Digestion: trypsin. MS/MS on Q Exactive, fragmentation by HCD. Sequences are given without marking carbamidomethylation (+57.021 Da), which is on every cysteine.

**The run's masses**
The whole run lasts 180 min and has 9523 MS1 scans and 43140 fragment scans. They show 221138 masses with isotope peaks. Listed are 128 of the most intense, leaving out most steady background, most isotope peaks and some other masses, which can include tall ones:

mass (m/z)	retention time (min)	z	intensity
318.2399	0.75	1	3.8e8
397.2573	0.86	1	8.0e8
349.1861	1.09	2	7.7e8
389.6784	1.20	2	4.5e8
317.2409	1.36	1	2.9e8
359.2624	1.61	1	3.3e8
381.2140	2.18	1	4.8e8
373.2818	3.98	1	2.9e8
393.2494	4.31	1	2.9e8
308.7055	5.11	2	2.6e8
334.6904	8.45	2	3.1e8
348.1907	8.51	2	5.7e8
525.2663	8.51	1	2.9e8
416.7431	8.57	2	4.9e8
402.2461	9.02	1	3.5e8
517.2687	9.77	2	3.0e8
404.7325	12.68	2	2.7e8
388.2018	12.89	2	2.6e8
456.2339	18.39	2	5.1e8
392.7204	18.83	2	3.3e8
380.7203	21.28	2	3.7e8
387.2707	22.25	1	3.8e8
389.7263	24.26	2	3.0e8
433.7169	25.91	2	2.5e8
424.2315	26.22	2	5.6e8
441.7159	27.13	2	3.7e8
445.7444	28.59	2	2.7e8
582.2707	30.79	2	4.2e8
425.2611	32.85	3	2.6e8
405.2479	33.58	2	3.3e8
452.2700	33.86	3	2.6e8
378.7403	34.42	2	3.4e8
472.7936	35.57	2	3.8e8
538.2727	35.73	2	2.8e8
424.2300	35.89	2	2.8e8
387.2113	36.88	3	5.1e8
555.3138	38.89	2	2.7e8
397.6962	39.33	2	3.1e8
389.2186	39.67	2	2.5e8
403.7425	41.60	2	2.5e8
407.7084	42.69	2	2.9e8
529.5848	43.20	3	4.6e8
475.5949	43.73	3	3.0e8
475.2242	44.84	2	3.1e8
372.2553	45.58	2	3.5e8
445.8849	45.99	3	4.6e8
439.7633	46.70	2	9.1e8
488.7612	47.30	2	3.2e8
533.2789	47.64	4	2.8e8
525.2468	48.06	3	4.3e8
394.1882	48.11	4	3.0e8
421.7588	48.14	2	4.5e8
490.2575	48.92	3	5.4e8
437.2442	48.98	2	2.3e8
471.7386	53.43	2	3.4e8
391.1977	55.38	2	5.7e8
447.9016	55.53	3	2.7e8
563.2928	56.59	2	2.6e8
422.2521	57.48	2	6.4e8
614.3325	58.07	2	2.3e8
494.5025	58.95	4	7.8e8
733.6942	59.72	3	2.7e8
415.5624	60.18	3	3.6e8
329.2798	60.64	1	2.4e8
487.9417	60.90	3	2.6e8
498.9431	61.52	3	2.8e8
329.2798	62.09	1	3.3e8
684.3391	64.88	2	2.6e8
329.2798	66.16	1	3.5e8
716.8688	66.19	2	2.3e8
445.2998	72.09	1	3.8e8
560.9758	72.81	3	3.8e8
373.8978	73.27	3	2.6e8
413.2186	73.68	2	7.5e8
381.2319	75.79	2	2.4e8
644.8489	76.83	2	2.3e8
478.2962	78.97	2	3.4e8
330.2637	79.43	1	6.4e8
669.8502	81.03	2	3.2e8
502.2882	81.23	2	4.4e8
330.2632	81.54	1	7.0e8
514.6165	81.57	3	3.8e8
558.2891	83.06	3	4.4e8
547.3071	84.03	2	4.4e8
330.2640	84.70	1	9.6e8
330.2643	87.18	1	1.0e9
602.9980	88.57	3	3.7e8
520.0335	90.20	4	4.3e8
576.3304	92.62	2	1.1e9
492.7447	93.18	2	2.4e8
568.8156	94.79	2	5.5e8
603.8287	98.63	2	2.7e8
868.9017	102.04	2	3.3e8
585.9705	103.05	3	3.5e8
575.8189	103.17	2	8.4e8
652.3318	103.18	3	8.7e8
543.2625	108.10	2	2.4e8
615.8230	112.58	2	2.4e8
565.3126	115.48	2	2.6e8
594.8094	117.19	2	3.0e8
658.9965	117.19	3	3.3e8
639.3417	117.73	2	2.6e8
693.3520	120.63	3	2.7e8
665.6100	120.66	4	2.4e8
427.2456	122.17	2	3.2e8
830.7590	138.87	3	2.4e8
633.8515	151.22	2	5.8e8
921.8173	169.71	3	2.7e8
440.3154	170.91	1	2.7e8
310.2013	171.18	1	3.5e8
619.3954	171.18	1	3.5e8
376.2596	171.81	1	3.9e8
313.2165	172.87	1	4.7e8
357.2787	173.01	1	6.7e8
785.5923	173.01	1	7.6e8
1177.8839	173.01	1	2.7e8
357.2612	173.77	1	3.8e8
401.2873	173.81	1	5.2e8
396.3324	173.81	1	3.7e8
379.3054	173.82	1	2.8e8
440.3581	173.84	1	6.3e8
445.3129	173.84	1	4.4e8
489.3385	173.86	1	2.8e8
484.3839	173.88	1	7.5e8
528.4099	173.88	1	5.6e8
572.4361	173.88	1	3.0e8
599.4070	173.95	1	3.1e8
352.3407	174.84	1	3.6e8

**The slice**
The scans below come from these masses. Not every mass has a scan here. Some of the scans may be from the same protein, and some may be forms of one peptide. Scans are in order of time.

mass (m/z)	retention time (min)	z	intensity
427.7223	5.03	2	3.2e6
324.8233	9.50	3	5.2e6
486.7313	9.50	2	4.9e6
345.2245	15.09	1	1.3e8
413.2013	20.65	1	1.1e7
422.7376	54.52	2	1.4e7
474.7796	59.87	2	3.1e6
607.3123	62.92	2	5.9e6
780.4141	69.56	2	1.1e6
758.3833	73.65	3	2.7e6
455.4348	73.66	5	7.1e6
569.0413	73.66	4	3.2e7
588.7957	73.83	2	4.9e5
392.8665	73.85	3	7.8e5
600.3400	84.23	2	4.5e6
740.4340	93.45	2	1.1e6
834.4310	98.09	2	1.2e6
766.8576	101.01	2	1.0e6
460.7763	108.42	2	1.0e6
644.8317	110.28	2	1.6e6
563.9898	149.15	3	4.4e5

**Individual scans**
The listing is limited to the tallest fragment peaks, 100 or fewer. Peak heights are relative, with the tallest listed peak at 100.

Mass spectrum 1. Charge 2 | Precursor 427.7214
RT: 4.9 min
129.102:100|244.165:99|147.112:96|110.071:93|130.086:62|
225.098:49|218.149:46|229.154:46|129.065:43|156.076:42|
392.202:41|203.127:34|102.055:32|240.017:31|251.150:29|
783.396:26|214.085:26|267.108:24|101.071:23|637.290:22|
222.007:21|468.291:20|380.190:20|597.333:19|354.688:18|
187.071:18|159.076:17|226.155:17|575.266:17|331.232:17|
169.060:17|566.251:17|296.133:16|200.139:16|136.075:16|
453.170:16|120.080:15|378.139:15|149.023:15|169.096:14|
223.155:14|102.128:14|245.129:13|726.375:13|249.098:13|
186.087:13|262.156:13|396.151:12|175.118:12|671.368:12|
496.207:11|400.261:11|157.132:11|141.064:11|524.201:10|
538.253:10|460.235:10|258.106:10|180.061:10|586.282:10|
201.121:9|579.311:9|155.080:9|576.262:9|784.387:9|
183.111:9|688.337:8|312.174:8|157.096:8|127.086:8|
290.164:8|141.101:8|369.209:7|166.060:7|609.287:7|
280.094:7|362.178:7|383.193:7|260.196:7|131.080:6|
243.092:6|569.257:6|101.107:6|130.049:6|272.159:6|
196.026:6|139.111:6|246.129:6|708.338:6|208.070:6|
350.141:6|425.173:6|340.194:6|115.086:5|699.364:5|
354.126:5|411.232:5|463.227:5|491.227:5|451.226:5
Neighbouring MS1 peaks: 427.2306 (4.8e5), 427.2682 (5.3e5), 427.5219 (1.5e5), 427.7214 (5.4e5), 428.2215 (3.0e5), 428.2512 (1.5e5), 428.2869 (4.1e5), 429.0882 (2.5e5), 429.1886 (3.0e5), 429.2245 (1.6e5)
Proposed sequence: AGEEHLAK, 0.99
Matched peaks: y1-H2O 129.102, y1 147.112, Imm-H 110.071, y1-NH3 130.086, y2 218.149, b2 129.065, y7²⁺ 392.202, Imm-E 102.055, y7 783.396, a2 101.071, b6 637.290, y4 468.291, int. EHL 380.190, y5 597.333, y6-H2O²⁺ 354.688, y3 331.232, y2-H2O 200.139, int. GEEH 453.170, int. EEH-H2O 378.139, y6 726.375, int. EEH 396.151, b3 258.106, y2-NH3 201.121, y5-H2O²⁺ 290.164, y7-H2O²⁺ 383.193, Imm-K 101.107, int. EHLA 451.226

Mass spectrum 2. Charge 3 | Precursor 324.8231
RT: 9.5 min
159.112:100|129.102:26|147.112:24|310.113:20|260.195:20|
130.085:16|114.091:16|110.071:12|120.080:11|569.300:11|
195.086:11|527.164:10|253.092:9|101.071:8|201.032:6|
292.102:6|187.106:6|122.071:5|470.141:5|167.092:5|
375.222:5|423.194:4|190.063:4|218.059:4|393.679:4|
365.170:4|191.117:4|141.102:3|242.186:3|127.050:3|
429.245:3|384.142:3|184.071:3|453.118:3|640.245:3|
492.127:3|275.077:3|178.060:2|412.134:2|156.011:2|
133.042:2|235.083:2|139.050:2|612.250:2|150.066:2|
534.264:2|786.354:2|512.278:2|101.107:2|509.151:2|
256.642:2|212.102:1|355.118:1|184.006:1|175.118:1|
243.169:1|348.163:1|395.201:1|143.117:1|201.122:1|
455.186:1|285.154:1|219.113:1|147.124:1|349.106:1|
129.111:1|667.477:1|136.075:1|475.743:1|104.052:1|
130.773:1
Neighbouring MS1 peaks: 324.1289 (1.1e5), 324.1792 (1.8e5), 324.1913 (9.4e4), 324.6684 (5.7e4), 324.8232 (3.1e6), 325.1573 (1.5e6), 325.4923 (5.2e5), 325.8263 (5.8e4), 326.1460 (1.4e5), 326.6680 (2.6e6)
Proposed sequence: SVGCGHDLK, 0.99
Matched peaks: a2 159.112, y1-H2O 129.102, y1 147.112, int. GHD 310.113, y2 260.195, y1-NH3 130.085, Imm-H 110.071, y5 569.300, int. GH 195.086, int. HD 253.092, b2 187.106, int. CGHD 470.141, int. GH-CO 167.092, y3 375.222, int. GHDL 423.194, int. GC-CO 190.063, int. GC 218.059, y7²⁺ 393.679, y6²⁺ 365.170, y2-H2O 242.186, int. GCG 275.077, int. GCGH 412.134, Imm-C(cam) 133.042, y7 786.354, y4 512.278, Imm-K 101.107, y4²⁺ 256.642, int. CGH 355.118, y2-NH3 243.169, y5²⁺ 285.154

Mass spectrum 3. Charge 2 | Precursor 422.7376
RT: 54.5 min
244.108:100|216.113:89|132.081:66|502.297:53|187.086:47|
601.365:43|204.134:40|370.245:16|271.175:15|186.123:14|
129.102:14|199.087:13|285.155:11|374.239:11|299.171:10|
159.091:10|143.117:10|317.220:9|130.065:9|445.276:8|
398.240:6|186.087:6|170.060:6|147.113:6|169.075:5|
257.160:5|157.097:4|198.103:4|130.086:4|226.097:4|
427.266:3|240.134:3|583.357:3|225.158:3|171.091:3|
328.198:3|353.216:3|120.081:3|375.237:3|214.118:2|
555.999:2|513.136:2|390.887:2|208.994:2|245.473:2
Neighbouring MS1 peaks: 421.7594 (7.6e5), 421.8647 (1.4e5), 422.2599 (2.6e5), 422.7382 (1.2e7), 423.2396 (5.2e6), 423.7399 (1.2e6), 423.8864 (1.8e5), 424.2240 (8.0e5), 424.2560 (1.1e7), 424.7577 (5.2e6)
Proposed sequence: GWVGAGIGK, 0.99
Matched peaks: b2 244.108, a2 216.113, y6 502.297, y7 601.365, y2 204.134, y2-H2O 186.123, y1-H2O 129.102, int. VGAG 285.155, y4 374.239, int. GAGI 299.171, Imm-W 159.091, y3 317.220, y5 445.276, int. GAG 186.087, y1 147.113, int. VG 157.097, y1-NH3 130.086, b2-H2O 226.097

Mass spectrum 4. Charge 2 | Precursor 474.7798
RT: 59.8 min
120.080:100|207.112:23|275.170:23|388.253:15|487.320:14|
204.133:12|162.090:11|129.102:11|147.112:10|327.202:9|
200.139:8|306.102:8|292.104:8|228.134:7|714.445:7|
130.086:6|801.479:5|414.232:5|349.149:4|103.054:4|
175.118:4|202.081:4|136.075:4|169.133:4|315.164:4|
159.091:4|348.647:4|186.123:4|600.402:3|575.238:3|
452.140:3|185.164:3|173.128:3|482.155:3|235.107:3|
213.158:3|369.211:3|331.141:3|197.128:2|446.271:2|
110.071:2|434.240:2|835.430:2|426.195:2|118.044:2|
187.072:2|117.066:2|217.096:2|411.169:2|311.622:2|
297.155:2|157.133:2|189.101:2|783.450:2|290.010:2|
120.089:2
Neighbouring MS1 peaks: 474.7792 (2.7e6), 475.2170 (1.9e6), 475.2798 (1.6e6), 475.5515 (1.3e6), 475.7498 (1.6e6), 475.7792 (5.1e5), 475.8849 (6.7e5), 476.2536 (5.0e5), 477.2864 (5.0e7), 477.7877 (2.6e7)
Proposed sequence: FSNIVIAGK, 0.99
Matched peaks: Imm-F 120.080, a2 207.112, y3 275.170, y4 388.253, y5 487.320, y2 204.133, y1-H2O 129.102, y1 147.112, int. NIV 327.202, int. NI-CO 200.139, int. NI 228.134, y7 714.445, y1-NH3 130.086, y8 801.479, int. SNIV 414.232, b3 349.149, int. SN 202.081, int. SNI 315.164, y2-H2O 186.123, y6 600.402, int. IV-CO 185.164, b2 235.107, int. IV 213.158, b3-H2O 331.141, b2-H2O 217.096, int. SNI-H2O 297.155

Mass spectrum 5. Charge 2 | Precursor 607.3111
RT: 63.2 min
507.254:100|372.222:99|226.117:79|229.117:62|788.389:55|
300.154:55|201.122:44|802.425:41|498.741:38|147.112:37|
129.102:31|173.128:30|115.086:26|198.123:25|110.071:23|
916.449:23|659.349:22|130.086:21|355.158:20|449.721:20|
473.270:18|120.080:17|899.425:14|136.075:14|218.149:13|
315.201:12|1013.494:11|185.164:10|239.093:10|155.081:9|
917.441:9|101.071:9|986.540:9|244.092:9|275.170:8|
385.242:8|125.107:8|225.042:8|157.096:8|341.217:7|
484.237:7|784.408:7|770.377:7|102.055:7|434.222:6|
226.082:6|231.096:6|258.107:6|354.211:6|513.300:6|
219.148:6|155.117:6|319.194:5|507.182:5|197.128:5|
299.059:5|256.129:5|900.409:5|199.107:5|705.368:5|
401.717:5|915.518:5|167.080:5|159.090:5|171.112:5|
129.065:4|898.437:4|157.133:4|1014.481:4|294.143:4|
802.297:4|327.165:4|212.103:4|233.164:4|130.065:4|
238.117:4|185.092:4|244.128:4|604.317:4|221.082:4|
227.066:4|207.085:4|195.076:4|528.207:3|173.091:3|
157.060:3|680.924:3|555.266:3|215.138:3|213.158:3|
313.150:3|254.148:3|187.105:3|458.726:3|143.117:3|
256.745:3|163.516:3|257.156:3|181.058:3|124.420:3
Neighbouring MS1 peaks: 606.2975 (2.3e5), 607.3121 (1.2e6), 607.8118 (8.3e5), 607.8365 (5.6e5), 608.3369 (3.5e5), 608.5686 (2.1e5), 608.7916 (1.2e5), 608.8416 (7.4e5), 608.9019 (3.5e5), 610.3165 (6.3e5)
Proposed sequence: LSPQEWTPGAK, 0.99
Matched peaks: y9²⁺ 507.254, y4 372.222, int. PQ 226.117, y7 788.389, b2 201.122, y9-NH3²⁺ 498.741, y1 147.112, y1-H2O 129.102, a2 173.128, int. PQ-CO 198.123, y8 916.449, y6 659.349, y1-NH3 130.086, int. PQE 355.158, y8-H2O²⁺ 449.721, y5 473.270, y8-NH3 899.425, y2 218.149, y9 1013.494, int. PG 155.081, Imm-Q 101.071, y3 275.170, int. SP-CO 157.096, y7-H2O 770.377, Imm-E 102.055, int. QE 258.107, y4-H2O 354.211, int. TPG 256.129, int. TP 199.107, int. SP-H2O 167.080, Imm-W 159.090, int. TP-CO 171.112, int. GA 129.065, y8-H2O 898.437, int. TPGA 327.165, int. TPG-H2O 238.117, int. SP 185.092, int. SPQ 313.150, y8²⁺ 458.726

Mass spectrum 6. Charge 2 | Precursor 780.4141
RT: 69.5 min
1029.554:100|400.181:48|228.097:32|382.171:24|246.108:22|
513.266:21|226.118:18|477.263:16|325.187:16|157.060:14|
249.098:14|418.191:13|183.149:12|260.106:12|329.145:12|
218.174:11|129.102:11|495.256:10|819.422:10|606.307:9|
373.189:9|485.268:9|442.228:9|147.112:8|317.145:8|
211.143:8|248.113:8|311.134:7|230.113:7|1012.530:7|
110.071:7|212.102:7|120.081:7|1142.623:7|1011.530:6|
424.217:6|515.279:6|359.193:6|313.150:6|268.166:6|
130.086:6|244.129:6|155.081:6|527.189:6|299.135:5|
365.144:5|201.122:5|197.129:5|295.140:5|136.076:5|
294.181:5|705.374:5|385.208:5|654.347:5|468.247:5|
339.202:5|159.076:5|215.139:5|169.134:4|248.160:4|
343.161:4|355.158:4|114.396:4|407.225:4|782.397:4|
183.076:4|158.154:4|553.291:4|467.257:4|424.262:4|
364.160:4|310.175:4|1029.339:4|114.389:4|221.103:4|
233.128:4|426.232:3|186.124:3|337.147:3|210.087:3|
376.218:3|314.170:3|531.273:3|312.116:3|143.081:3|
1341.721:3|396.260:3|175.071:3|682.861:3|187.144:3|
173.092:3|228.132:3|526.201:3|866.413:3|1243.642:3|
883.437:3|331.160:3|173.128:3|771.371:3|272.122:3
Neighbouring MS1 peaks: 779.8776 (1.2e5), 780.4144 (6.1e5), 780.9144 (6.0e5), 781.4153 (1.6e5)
Proposed sequence: SSAATIPLNVETQTK, 0.99
Matched peaks: y9 1029.554, b5-H2O 400.181, b3-H2O 228.097, b3 246.108, b6-H2O 513.266, int. AAT-H2O 226.118, y4 477.263, int. PLN 325.187, b2-H2O 157.060, b5 418.191, int. IP-CO 183.149, y1-H2O 129.102, y7 819.422, y5 606.307, y1 147.112, b4 317.145, int. IP 211.143, int. TQ 230.113, y9-NH3 1012.530, int. TQ-H2O 212.102, y9²⁺ 515.279, y3-NH3 359.193, int. TQT-H2O 313.150, y1-NH3 130.086, int. AAT 244.129, int. AT-H2O 155.081, b4-H2O 299.135, int. TI-H2O 197.129, y6 705.374, int. PLNVET 654.347, int. SA 159.076, int. TI 215.139, y2 248.160, int. NVE 343.161, y3 376.218, b6 531.273, int. AA 143.081, b2 175.071, int. TI-CO 187.144, int. AT 173.092, int. LN 228.132, int. TQT 331.160

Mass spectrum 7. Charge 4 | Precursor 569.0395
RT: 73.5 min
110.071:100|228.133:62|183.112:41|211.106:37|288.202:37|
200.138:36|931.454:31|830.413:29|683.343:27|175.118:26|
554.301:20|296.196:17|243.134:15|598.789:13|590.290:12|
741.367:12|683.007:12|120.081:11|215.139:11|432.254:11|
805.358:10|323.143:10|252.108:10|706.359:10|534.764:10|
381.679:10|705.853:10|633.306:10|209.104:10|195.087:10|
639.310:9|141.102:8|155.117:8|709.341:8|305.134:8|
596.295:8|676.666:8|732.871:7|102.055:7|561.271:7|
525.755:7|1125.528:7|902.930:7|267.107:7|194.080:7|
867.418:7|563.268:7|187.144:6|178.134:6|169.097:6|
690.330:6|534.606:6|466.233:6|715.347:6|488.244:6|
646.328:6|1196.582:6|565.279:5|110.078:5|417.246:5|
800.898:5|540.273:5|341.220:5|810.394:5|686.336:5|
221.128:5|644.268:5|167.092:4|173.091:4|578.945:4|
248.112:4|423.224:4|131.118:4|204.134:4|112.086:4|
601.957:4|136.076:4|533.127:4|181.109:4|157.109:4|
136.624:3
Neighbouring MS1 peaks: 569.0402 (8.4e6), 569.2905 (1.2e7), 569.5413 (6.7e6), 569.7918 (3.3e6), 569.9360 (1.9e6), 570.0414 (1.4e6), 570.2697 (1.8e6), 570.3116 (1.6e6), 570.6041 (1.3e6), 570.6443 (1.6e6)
Proposed sequence: LNLEANHATLAGHTFEHELR, 0.99
Matched peaks: Imm-H 110.071, b2 228.133, b2-NH3 211.106, y2 288.202, a2 200.138, y7 931.454, y6 830.413, y5 683.343, y1 175.118, y4 554.301, int. LE 243.134, y10²⁺ 598.789, y10-NH3²⁺ 590.290, y13²⁺ 741.367, Imm-F 120.081, int. TL 215.139, int. ANH 323.143, int. NH 252.108, y12²⁺ isotope 706.359, y8²⁺ 534.764, y12²⁺ 705.853, int. HA 209.104, int. GH 195.087, y13-NH3²⁺ 732.871, Imm-E 102.055, y8-H2O²⁺ 525.755, y9 1125.528, int. EH 267.107, y9²⁺ 563.268, int. TL-CO 187.144, y7²⁺ 466.233, y11-H2O²⁺ 646.328, y10 1196.582, y3 417.246, y14-H2O²⁺ 800.898, y14³⁺ 540.273, b3 341.220, int. GH-CO 167.092, int. AT 173.091, b8-H2O²⁺ 423.224, Imm-R-NH3 112.086, y16³⁺ 601.957, int. HA-CO 181.109, y1-H2O 157.109

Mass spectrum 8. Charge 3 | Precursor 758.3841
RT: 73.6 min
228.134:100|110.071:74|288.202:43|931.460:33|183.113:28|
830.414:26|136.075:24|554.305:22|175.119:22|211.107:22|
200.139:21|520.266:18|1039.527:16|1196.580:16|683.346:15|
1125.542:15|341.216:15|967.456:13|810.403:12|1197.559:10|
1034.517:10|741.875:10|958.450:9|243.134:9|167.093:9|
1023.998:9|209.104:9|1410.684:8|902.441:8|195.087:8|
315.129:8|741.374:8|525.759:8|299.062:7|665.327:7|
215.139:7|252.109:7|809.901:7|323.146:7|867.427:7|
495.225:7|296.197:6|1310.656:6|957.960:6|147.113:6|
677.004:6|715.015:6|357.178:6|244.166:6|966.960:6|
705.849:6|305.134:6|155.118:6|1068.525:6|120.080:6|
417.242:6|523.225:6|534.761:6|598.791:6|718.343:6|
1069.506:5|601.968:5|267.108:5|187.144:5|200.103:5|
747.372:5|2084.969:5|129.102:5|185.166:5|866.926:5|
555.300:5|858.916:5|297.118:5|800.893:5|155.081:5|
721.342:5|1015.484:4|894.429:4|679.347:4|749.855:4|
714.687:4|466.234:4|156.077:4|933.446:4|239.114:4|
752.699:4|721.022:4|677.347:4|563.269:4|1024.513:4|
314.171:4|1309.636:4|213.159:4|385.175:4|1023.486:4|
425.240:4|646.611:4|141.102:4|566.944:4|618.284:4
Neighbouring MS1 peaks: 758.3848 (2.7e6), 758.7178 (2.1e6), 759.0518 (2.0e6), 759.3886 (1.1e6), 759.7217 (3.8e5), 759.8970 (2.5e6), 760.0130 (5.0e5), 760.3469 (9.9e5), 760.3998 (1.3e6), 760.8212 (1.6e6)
Same neutral mass as scan 7, in a different charge state and at about the same time. Shared peaks include scan 7's y7²⁺, y8²⁺, y9, y9²⁺, y10, y10²⁺, y12²⁺ and y13²⁺.
Proposed sequence: LNLEANHATLAGHTFEHELR, 0.99
Matched peaks: b2 228.134, Imm-H 110.071, y2 288.202, y7 931.460, y6 830.414, y4 554.305, y1 175.119, b2-NH3 211.107, a2 200.139, y10 1196.580, y5 683.346, y9 1125.542, b3 341.216, y17²⁺ isotope 967.456, y14²⁺ isotope 810.403, y13²⁺ isotope 741.875, y17-NH3²⁺ 958.450, int. LE 243.134, int. GH-CO 167.093, int. HA 209.104, y16²⁺ 902.441, int. GH 195.087, int. EAN 315.129, y13²⁺ 741.374, y8-H2O²⁺ 525.759, y5-H2O 665.327, int. TL 215.139, int. NH 252.109, y14²⁺ 809.901, int. ANH 323.146, y15²⁺ isotope 867.427, y17-H2O²⁺ 957.960, int. NLE 357.178, y17²⁺ 966.960, y12²⁺ 705.849, y8 1068.525, Imm-F 120.080, y3 417.242, y8²⁺ 534.761, y10²⁺ 598.791, int. EH 267.108, int. TL-CO 187.144, y15²⁺ 866.926, int. EAN-H2O 297.118, y14-H2O²⁺ 800.893, y7²⁺ 466.234, int. HT 239.114, precursor-NH3³⁺ 752.699, y9²⁺ 563.269, int. LEA 314.171

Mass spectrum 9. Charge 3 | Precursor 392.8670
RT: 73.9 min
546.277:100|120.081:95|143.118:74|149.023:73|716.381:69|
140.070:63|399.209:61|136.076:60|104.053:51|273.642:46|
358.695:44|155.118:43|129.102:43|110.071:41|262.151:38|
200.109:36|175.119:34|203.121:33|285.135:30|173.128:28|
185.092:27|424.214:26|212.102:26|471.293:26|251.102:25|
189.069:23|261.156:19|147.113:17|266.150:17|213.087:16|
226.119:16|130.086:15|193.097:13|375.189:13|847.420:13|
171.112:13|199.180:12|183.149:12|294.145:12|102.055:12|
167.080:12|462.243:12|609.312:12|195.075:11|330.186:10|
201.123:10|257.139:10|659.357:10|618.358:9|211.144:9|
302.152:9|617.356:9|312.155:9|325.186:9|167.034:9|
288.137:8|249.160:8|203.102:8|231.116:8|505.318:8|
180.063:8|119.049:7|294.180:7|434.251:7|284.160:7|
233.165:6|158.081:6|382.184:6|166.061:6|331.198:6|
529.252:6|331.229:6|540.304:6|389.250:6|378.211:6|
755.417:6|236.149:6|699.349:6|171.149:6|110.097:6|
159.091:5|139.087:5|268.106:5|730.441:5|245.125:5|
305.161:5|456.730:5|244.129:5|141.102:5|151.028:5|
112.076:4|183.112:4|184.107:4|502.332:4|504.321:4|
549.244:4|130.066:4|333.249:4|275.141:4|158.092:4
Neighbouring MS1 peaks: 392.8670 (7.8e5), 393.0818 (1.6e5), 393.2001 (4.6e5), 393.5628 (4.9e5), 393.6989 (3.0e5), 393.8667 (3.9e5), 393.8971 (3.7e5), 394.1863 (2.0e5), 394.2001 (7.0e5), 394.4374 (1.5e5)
Proposed sequence: ETVMGIFHSR, 0.99
Matched peaks: y4 546.277, Imm-F 120.081, int. GI-CO 143.118, y6 716.381, y3 399.209, Imm-M 104.053, y4²⁺ 273.642, y6²⁺ 358.695, Imm-H 110.071, y2 262.151, y3²⁺ 200.109, y1 175.119, int. VM-CO 203.121, int. FH 285.135, int. TV-CO 173.128, y7²⁺ 424.214, int. MG 189.069, b2-H2O 213.087, y7 847.420, int. GI 171.112, a1 102.055, y5²⁺ 330.186, int. TV 201.123, int. FH-CO 257.139, y5 659.357, int. MGI 302.152, b3-H2O 312.155, int. VMG 288.137, a2 203.102, int. VM 231.116, y3-NH3 382.184, y4-NH3 529.252, y6-NH3 699.349, y2-NH3 245.125, int. TV-H2O 183.112, y1-NH3 158.092

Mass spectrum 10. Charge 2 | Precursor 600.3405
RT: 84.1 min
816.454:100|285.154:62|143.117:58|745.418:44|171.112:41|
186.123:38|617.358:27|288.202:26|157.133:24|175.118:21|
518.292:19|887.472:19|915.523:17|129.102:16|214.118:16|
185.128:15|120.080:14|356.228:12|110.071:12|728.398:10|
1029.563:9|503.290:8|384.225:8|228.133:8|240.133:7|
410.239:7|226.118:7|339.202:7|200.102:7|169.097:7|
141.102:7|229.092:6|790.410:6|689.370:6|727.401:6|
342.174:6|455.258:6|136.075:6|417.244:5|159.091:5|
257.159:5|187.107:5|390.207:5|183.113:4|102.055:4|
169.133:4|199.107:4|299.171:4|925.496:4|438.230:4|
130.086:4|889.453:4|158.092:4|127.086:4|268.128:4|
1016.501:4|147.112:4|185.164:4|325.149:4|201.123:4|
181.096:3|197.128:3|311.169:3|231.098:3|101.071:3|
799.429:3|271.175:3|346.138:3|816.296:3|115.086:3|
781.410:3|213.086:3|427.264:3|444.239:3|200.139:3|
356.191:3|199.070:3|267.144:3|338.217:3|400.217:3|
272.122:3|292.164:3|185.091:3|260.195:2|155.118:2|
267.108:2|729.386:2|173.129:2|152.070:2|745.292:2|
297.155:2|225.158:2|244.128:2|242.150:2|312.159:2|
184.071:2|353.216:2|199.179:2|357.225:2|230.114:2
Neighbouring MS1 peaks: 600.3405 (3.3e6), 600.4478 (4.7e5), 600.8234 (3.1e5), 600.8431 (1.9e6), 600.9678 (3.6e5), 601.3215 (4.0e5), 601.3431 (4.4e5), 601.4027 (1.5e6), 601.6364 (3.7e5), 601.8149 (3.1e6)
Proposed sequence: GLNVAQVTELR, 0.99
Matched peaks: y7 816.454, b3 285.154, a2 143.117, y6 745.418, b2 171.112, int. NV-CO 186.123, y5 617.358, y2 288.202, y1 175.118, y4 518.292, y8 915.523, int. NV 214.118, a4 356.228, y9 1029.563, b4 384.225, int. LN 228.133, int. AQ 200.102, y6-H2O 727.401, b5 455.258, y3 417.244, a3 257.159, int. VT-H2O 183.113, Imm-E 102.055, int. VAQ 299.171, b5-NH3 438.230, y1-NH3 158.092, b3-NH3 268.128, int. VT 201.123, int. TE 231.098, Imm-Q 101.071, y7-NH3 799.429, y2-NH3 271.175, int. TE-H2O 213.086, a5 427.264, int. LN-CO 200.139, b3-H2O 267.144, y3-NH3 400.217, int. VT-CO 173.129

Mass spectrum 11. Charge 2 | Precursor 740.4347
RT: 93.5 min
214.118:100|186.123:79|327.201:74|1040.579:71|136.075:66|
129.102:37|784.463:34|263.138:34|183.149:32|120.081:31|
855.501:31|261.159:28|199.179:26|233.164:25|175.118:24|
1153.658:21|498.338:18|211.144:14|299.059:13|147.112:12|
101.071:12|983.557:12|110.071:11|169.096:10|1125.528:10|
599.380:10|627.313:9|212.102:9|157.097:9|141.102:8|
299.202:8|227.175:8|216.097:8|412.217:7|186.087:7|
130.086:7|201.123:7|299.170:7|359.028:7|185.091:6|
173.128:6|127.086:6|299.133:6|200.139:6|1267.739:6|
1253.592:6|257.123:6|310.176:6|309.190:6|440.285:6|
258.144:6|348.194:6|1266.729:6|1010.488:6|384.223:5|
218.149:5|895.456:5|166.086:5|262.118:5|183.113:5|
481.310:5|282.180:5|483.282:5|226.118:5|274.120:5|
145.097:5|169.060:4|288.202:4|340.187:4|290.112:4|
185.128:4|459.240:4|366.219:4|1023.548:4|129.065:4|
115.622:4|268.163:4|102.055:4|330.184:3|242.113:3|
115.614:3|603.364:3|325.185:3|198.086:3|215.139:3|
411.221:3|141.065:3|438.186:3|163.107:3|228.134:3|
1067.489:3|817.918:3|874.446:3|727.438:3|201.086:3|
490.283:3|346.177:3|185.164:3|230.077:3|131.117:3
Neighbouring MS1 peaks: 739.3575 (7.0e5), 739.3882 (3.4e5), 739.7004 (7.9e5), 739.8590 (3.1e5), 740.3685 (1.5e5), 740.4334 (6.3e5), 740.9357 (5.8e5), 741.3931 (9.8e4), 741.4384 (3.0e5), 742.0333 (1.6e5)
Proposed sequence: NVLIGQAGQTPLLR, 0.99
Matched peaks: b2 214.118, a2 186.123, b3 327.201, y10 1040.579, y7 784.463, int. PL-CO 183.149, y8 855.501, int. LI-CO 199.179, y1 175.118, y11 1153.658, y4 498.338, int. PL 211.144, Imm-Q 101.071, y9 983.557, y5 599.380, a3 299.202, int. LI 227.175, int. GQ 186.087, int. IGQ 299.170, int. GQA 257.123, b3-NH3 310.176, b3-H2O 309.190, b4 440.285, y7-NH3²⁺ 384.223, y4-NH3 481.310, y9-H2O²⁺ 483.282, y2 288.202, y10-NH3 1023.548, int. AG 129.065, y6 727.438

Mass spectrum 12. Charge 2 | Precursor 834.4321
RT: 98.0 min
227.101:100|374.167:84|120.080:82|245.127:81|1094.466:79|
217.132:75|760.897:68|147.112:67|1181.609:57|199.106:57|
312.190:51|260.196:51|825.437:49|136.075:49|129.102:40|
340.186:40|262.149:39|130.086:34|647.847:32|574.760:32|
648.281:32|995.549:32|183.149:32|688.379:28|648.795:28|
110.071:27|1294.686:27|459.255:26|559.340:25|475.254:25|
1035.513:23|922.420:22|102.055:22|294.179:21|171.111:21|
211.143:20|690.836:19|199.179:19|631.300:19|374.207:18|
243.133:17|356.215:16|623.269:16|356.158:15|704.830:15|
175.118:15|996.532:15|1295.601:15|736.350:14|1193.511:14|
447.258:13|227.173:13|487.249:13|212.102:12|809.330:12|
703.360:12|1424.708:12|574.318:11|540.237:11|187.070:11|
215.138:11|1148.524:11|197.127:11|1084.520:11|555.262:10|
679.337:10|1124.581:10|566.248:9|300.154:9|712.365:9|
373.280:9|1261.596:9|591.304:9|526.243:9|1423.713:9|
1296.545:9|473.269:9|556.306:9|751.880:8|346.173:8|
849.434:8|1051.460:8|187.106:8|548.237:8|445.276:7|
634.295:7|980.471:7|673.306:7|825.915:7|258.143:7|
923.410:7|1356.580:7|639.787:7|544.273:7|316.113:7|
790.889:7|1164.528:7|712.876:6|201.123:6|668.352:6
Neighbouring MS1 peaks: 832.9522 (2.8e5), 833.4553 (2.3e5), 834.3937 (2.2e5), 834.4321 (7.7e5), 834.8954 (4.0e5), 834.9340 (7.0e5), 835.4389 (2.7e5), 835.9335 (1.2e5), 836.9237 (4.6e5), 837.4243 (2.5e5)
Proposed sequence: FPELGEGLHEGEIIK, 0.99
Matched peaks: int. PE 227.101, b3 374.167, Imm-F 120.080, b2 245.127, a2 217.132, y14²⁺ 760.897, y1 147.112, y11 1181.609, int. PE-CO 199.106, y2 260.196, y7 825.437, y1-H2O 129.102, int. PEL 340.186, y1-NH3 130.086, y12²⁺ 647.847, b11-H2O²⁺ 574.760, b12²⁺ 648.281, y9 995.549, y6 688.379, Imm-H 110.071, y12 1294.686, a4 459.255, y5 559.340, Imm-E 102.055, int. LG 171.111, int. II-CO 199.179, int. EL 243.133, int. EII 356.215, b3-H2O 356.158, b13²⁺ 704.830, b12 1295.601, int. II 227.173, b4 487.249, y13-H2O²⁺ 703.360, y13 isotope 1424.708, int. GE 187.070, int. EL-CO 215.138, b11-H2O 1148.524, b10²⁺ 555.262, y10 1124.581, int. ELG 300.154, y13²⁺ 712.365, y3 373.280, y11²⁺ 591.304, int. PELGE 526.243, y13 1423.713, y14-H2O²⁺ 751.880, a3 346.173, b9 980.471, b6 673.306, precursor-NH3²⁺ 825.915, b5 544.273, int. EGE 316.113

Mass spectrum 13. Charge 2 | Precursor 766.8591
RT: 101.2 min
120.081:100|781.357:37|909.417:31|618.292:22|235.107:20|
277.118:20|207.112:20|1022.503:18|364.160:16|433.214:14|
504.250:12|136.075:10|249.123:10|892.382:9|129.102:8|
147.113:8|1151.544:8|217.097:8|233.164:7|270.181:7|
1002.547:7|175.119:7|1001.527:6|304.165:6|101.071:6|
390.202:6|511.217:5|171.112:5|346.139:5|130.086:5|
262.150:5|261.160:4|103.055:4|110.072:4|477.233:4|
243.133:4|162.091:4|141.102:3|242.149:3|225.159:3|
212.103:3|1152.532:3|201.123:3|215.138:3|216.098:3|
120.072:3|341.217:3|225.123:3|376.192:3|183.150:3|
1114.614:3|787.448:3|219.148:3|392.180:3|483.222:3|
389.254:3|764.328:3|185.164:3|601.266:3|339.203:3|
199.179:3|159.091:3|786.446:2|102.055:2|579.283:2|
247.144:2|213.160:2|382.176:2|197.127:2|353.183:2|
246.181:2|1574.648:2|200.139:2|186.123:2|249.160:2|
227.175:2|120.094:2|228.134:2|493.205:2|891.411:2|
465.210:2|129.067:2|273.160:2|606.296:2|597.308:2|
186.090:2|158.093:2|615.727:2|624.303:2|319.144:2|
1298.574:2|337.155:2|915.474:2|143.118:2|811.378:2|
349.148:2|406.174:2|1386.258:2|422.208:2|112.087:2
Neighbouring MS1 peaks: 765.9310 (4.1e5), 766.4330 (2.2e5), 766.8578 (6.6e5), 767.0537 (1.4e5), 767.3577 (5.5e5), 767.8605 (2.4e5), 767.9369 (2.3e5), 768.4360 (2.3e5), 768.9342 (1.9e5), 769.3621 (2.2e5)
Proposed sequence: FSFELQYNAGNSR, 0.99
Matched peaks: Imm-F 120.081, y7 781.357, y8 909.417, y6 618.292, b2 235.107, int. FE 277.118, a2 207.112, y9 1022.503, b3-H2O 364.160, y4 433.214, y5 504.250, Imm-Y 136.075, int. FE-CO 249.123, y8-NH3 892.382, y10 1151.544, b2-H2O 217.097, y1 175.119, Imm-Q 101.071, int. FEL 390.202, b4 511.217, y2 262.150, int. SFEL 477.233, int. EL 243.133, int. LQ 242.149, int. EL-CO 215.138, int. EL-H2O 225.123, y3 376.192, a4 483.222, y7-NH3 764.328, y6-NH3 601.266, Imm-E 102.055, b3 382.176, b4-H2O 493.205, y8-H2O 891.411, int. AG 129.067, b5-H2O 606.296, y1-NH3 158.093, b5 624.303, int. YNA 349.148, int. QYN 406.174, Imm-R-NH3 112.087

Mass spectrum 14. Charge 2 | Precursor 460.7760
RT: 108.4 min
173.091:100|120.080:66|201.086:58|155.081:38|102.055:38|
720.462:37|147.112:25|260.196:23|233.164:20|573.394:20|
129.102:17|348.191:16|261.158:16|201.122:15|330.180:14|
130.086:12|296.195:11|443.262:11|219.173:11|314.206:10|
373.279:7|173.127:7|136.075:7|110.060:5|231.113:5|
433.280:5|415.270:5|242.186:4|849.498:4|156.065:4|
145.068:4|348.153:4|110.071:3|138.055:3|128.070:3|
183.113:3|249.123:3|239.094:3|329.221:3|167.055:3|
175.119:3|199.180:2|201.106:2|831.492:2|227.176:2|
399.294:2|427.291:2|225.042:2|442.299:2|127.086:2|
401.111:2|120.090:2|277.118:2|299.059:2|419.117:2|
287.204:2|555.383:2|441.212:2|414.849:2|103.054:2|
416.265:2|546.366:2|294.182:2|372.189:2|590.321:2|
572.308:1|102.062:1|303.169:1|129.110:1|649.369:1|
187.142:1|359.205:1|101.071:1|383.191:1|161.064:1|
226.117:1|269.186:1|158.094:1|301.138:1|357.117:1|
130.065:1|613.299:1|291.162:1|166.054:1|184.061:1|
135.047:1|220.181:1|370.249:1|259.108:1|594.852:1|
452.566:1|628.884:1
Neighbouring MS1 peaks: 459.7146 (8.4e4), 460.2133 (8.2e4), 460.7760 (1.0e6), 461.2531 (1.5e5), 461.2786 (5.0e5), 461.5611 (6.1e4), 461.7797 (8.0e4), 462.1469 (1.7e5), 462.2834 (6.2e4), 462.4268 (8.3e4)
Proposed sequence: AEFLSLIK, 0.98
Matched peaks: a2 173.091, Imm-F 120.080, b2 201.086, Imm-E 102.055, y6 720.462, y1 147.112, y2 260.196, int. FL-CO 233.164, y5 573.394, y1-H2O 129.102, int. FLS 348.191, int. FL 261.158, int. LS 201.122, int. FLS-H2O 330.180, y1-NH3 130.086, int. LSL-H2O 296.195, int. LSL 314.206, y3 373.279, int. LS-CO 173.127, y2-H2O 242.186, y7 849.498, b3 348.153, int. LS-H2O 183.113, int. EF-CO 249.123, int. LI-CO 199.180, y7-H2O 831.492, int. LI 227.176, int. LSLI 427.291, y4-H2O 442.299, int. EF 277.118, y5²⁺ 287.204, y5-H2O 555.383, int. EF-H2O 259.108

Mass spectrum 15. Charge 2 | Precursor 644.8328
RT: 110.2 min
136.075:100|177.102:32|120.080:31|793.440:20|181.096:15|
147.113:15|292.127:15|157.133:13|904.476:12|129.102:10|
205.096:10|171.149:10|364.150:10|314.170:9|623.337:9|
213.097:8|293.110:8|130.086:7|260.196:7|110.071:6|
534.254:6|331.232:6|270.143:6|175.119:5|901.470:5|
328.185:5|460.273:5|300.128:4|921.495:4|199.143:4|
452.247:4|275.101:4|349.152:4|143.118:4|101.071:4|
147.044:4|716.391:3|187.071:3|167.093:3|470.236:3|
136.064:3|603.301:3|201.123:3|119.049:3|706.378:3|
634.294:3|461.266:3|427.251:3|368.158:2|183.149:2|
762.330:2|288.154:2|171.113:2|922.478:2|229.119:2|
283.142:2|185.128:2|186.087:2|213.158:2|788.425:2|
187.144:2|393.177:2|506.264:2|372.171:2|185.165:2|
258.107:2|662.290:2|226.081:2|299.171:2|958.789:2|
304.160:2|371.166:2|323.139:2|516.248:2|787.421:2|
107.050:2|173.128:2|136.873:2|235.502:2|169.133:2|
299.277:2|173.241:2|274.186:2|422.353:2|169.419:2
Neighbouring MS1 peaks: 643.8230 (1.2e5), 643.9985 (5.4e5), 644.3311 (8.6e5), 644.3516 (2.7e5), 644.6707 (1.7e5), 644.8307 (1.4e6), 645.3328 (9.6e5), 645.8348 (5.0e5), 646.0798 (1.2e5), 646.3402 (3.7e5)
Proposed sequence: GFYQGIYEALK, 0.98
Matched peaks: Imm-Y 136.075, a2 177.102, Imm-F 120.080, y7 793.440, y1 147.113, int. YQ 292.127, int. AL-CO 157.133, y8-NH3 904.476, y1-H2O 129.102, b2 205.096, int. YEA 364.150, int. EAL 314.170, y5 623.337, int. YE 293.110, y1-NH3 130.086, y2 260.196, y3 331.232, y4 460.273, y8 921.495, y8-H2O²⁺ 452.247, int. YE-H2O 275.101, int. YQG 349.152, int. GI-CO 143.118, Imm-Q 101.071, b3 368.158, int. GI 171.113, int. AL 185.128, int. QG 186.087, int. QGI 299.171

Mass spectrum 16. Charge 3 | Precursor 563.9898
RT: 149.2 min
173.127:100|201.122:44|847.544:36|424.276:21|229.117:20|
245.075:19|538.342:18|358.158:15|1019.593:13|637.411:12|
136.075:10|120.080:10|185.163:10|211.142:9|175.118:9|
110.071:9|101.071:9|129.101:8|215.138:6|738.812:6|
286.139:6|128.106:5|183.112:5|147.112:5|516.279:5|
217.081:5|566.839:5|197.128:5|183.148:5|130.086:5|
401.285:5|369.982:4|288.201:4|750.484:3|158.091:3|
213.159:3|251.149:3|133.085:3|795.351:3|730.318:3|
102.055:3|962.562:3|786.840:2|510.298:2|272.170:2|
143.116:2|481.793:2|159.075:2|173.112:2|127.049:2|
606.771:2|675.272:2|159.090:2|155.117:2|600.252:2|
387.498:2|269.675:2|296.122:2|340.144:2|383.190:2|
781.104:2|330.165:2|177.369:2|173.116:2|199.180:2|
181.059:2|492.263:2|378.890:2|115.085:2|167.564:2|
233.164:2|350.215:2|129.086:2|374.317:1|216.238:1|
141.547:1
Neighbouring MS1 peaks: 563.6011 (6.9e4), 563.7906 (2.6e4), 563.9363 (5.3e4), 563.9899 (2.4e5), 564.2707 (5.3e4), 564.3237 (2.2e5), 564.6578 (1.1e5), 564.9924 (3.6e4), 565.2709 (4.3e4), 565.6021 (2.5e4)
Proposed sequence: TVIDEIGDPLVHLLR, 0.99
Matched peaks: a2 173.127, b2 201.122, y7 847.544, y7²⁺ 424.276, int. ID 229.117, int. DE 245.075, y4 538.342, int. IDE 358.158, y9 1019.593, y5 637.411, int. VI-CO 185.163, int. PL 211.142, y1 175.118, Imm-H 110.071, int. IGD 286.139, b2-H2O 183.112, int. DE-CO 217.081, y10²⁺ 566.839, int. PL-CO 183.148, y3 401.285, y2 288.201, y6 750.484, y1-NH3 158.091, int. VI 213.159, int. HL 251.149, Imm-E 102.055, y8 962.562, y9²⁺ 510.298, y8²⁺ 481.793, y4²⁺ 269.675, int. IGDP 383.190, int. LVH 350.215

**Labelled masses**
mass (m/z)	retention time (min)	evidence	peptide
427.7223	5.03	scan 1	AGEEHLAK
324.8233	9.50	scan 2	SVGCGHDLK
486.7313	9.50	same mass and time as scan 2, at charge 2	SVGCGHDLK
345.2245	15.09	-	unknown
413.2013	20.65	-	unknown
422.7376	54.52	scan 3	GWVGAGIGK
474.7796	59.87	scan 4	FSNIVIAGK
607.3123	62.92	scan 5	LSPQEWTPGAK
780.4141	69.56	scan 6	SSAATIPLNVETQTK
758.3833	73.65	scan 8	LNLEANHATLAGHTFEHELR
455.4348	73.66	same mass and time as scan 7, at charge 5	LNLEANHATLAGHTFEHELR
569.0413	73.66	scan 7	LNLEANHATLAGHTFEHELR
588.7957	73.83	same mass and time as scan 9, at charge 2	ETVMGIFHSR
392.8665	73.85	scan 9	ETVMGIFHSR
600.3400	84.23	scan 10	GLNVAQVTELR
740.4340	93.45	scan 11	NVLIGQAGQTPLLR
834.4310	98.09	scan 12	FPELGEGLHEGEIIK
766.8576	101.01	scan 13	FSFELQYNAGNSR
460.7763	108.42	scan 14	AEFLSLIK
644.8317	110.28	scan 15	GFYQGIYEALK
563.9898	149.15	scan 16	TVIDEIGDPLVHLLR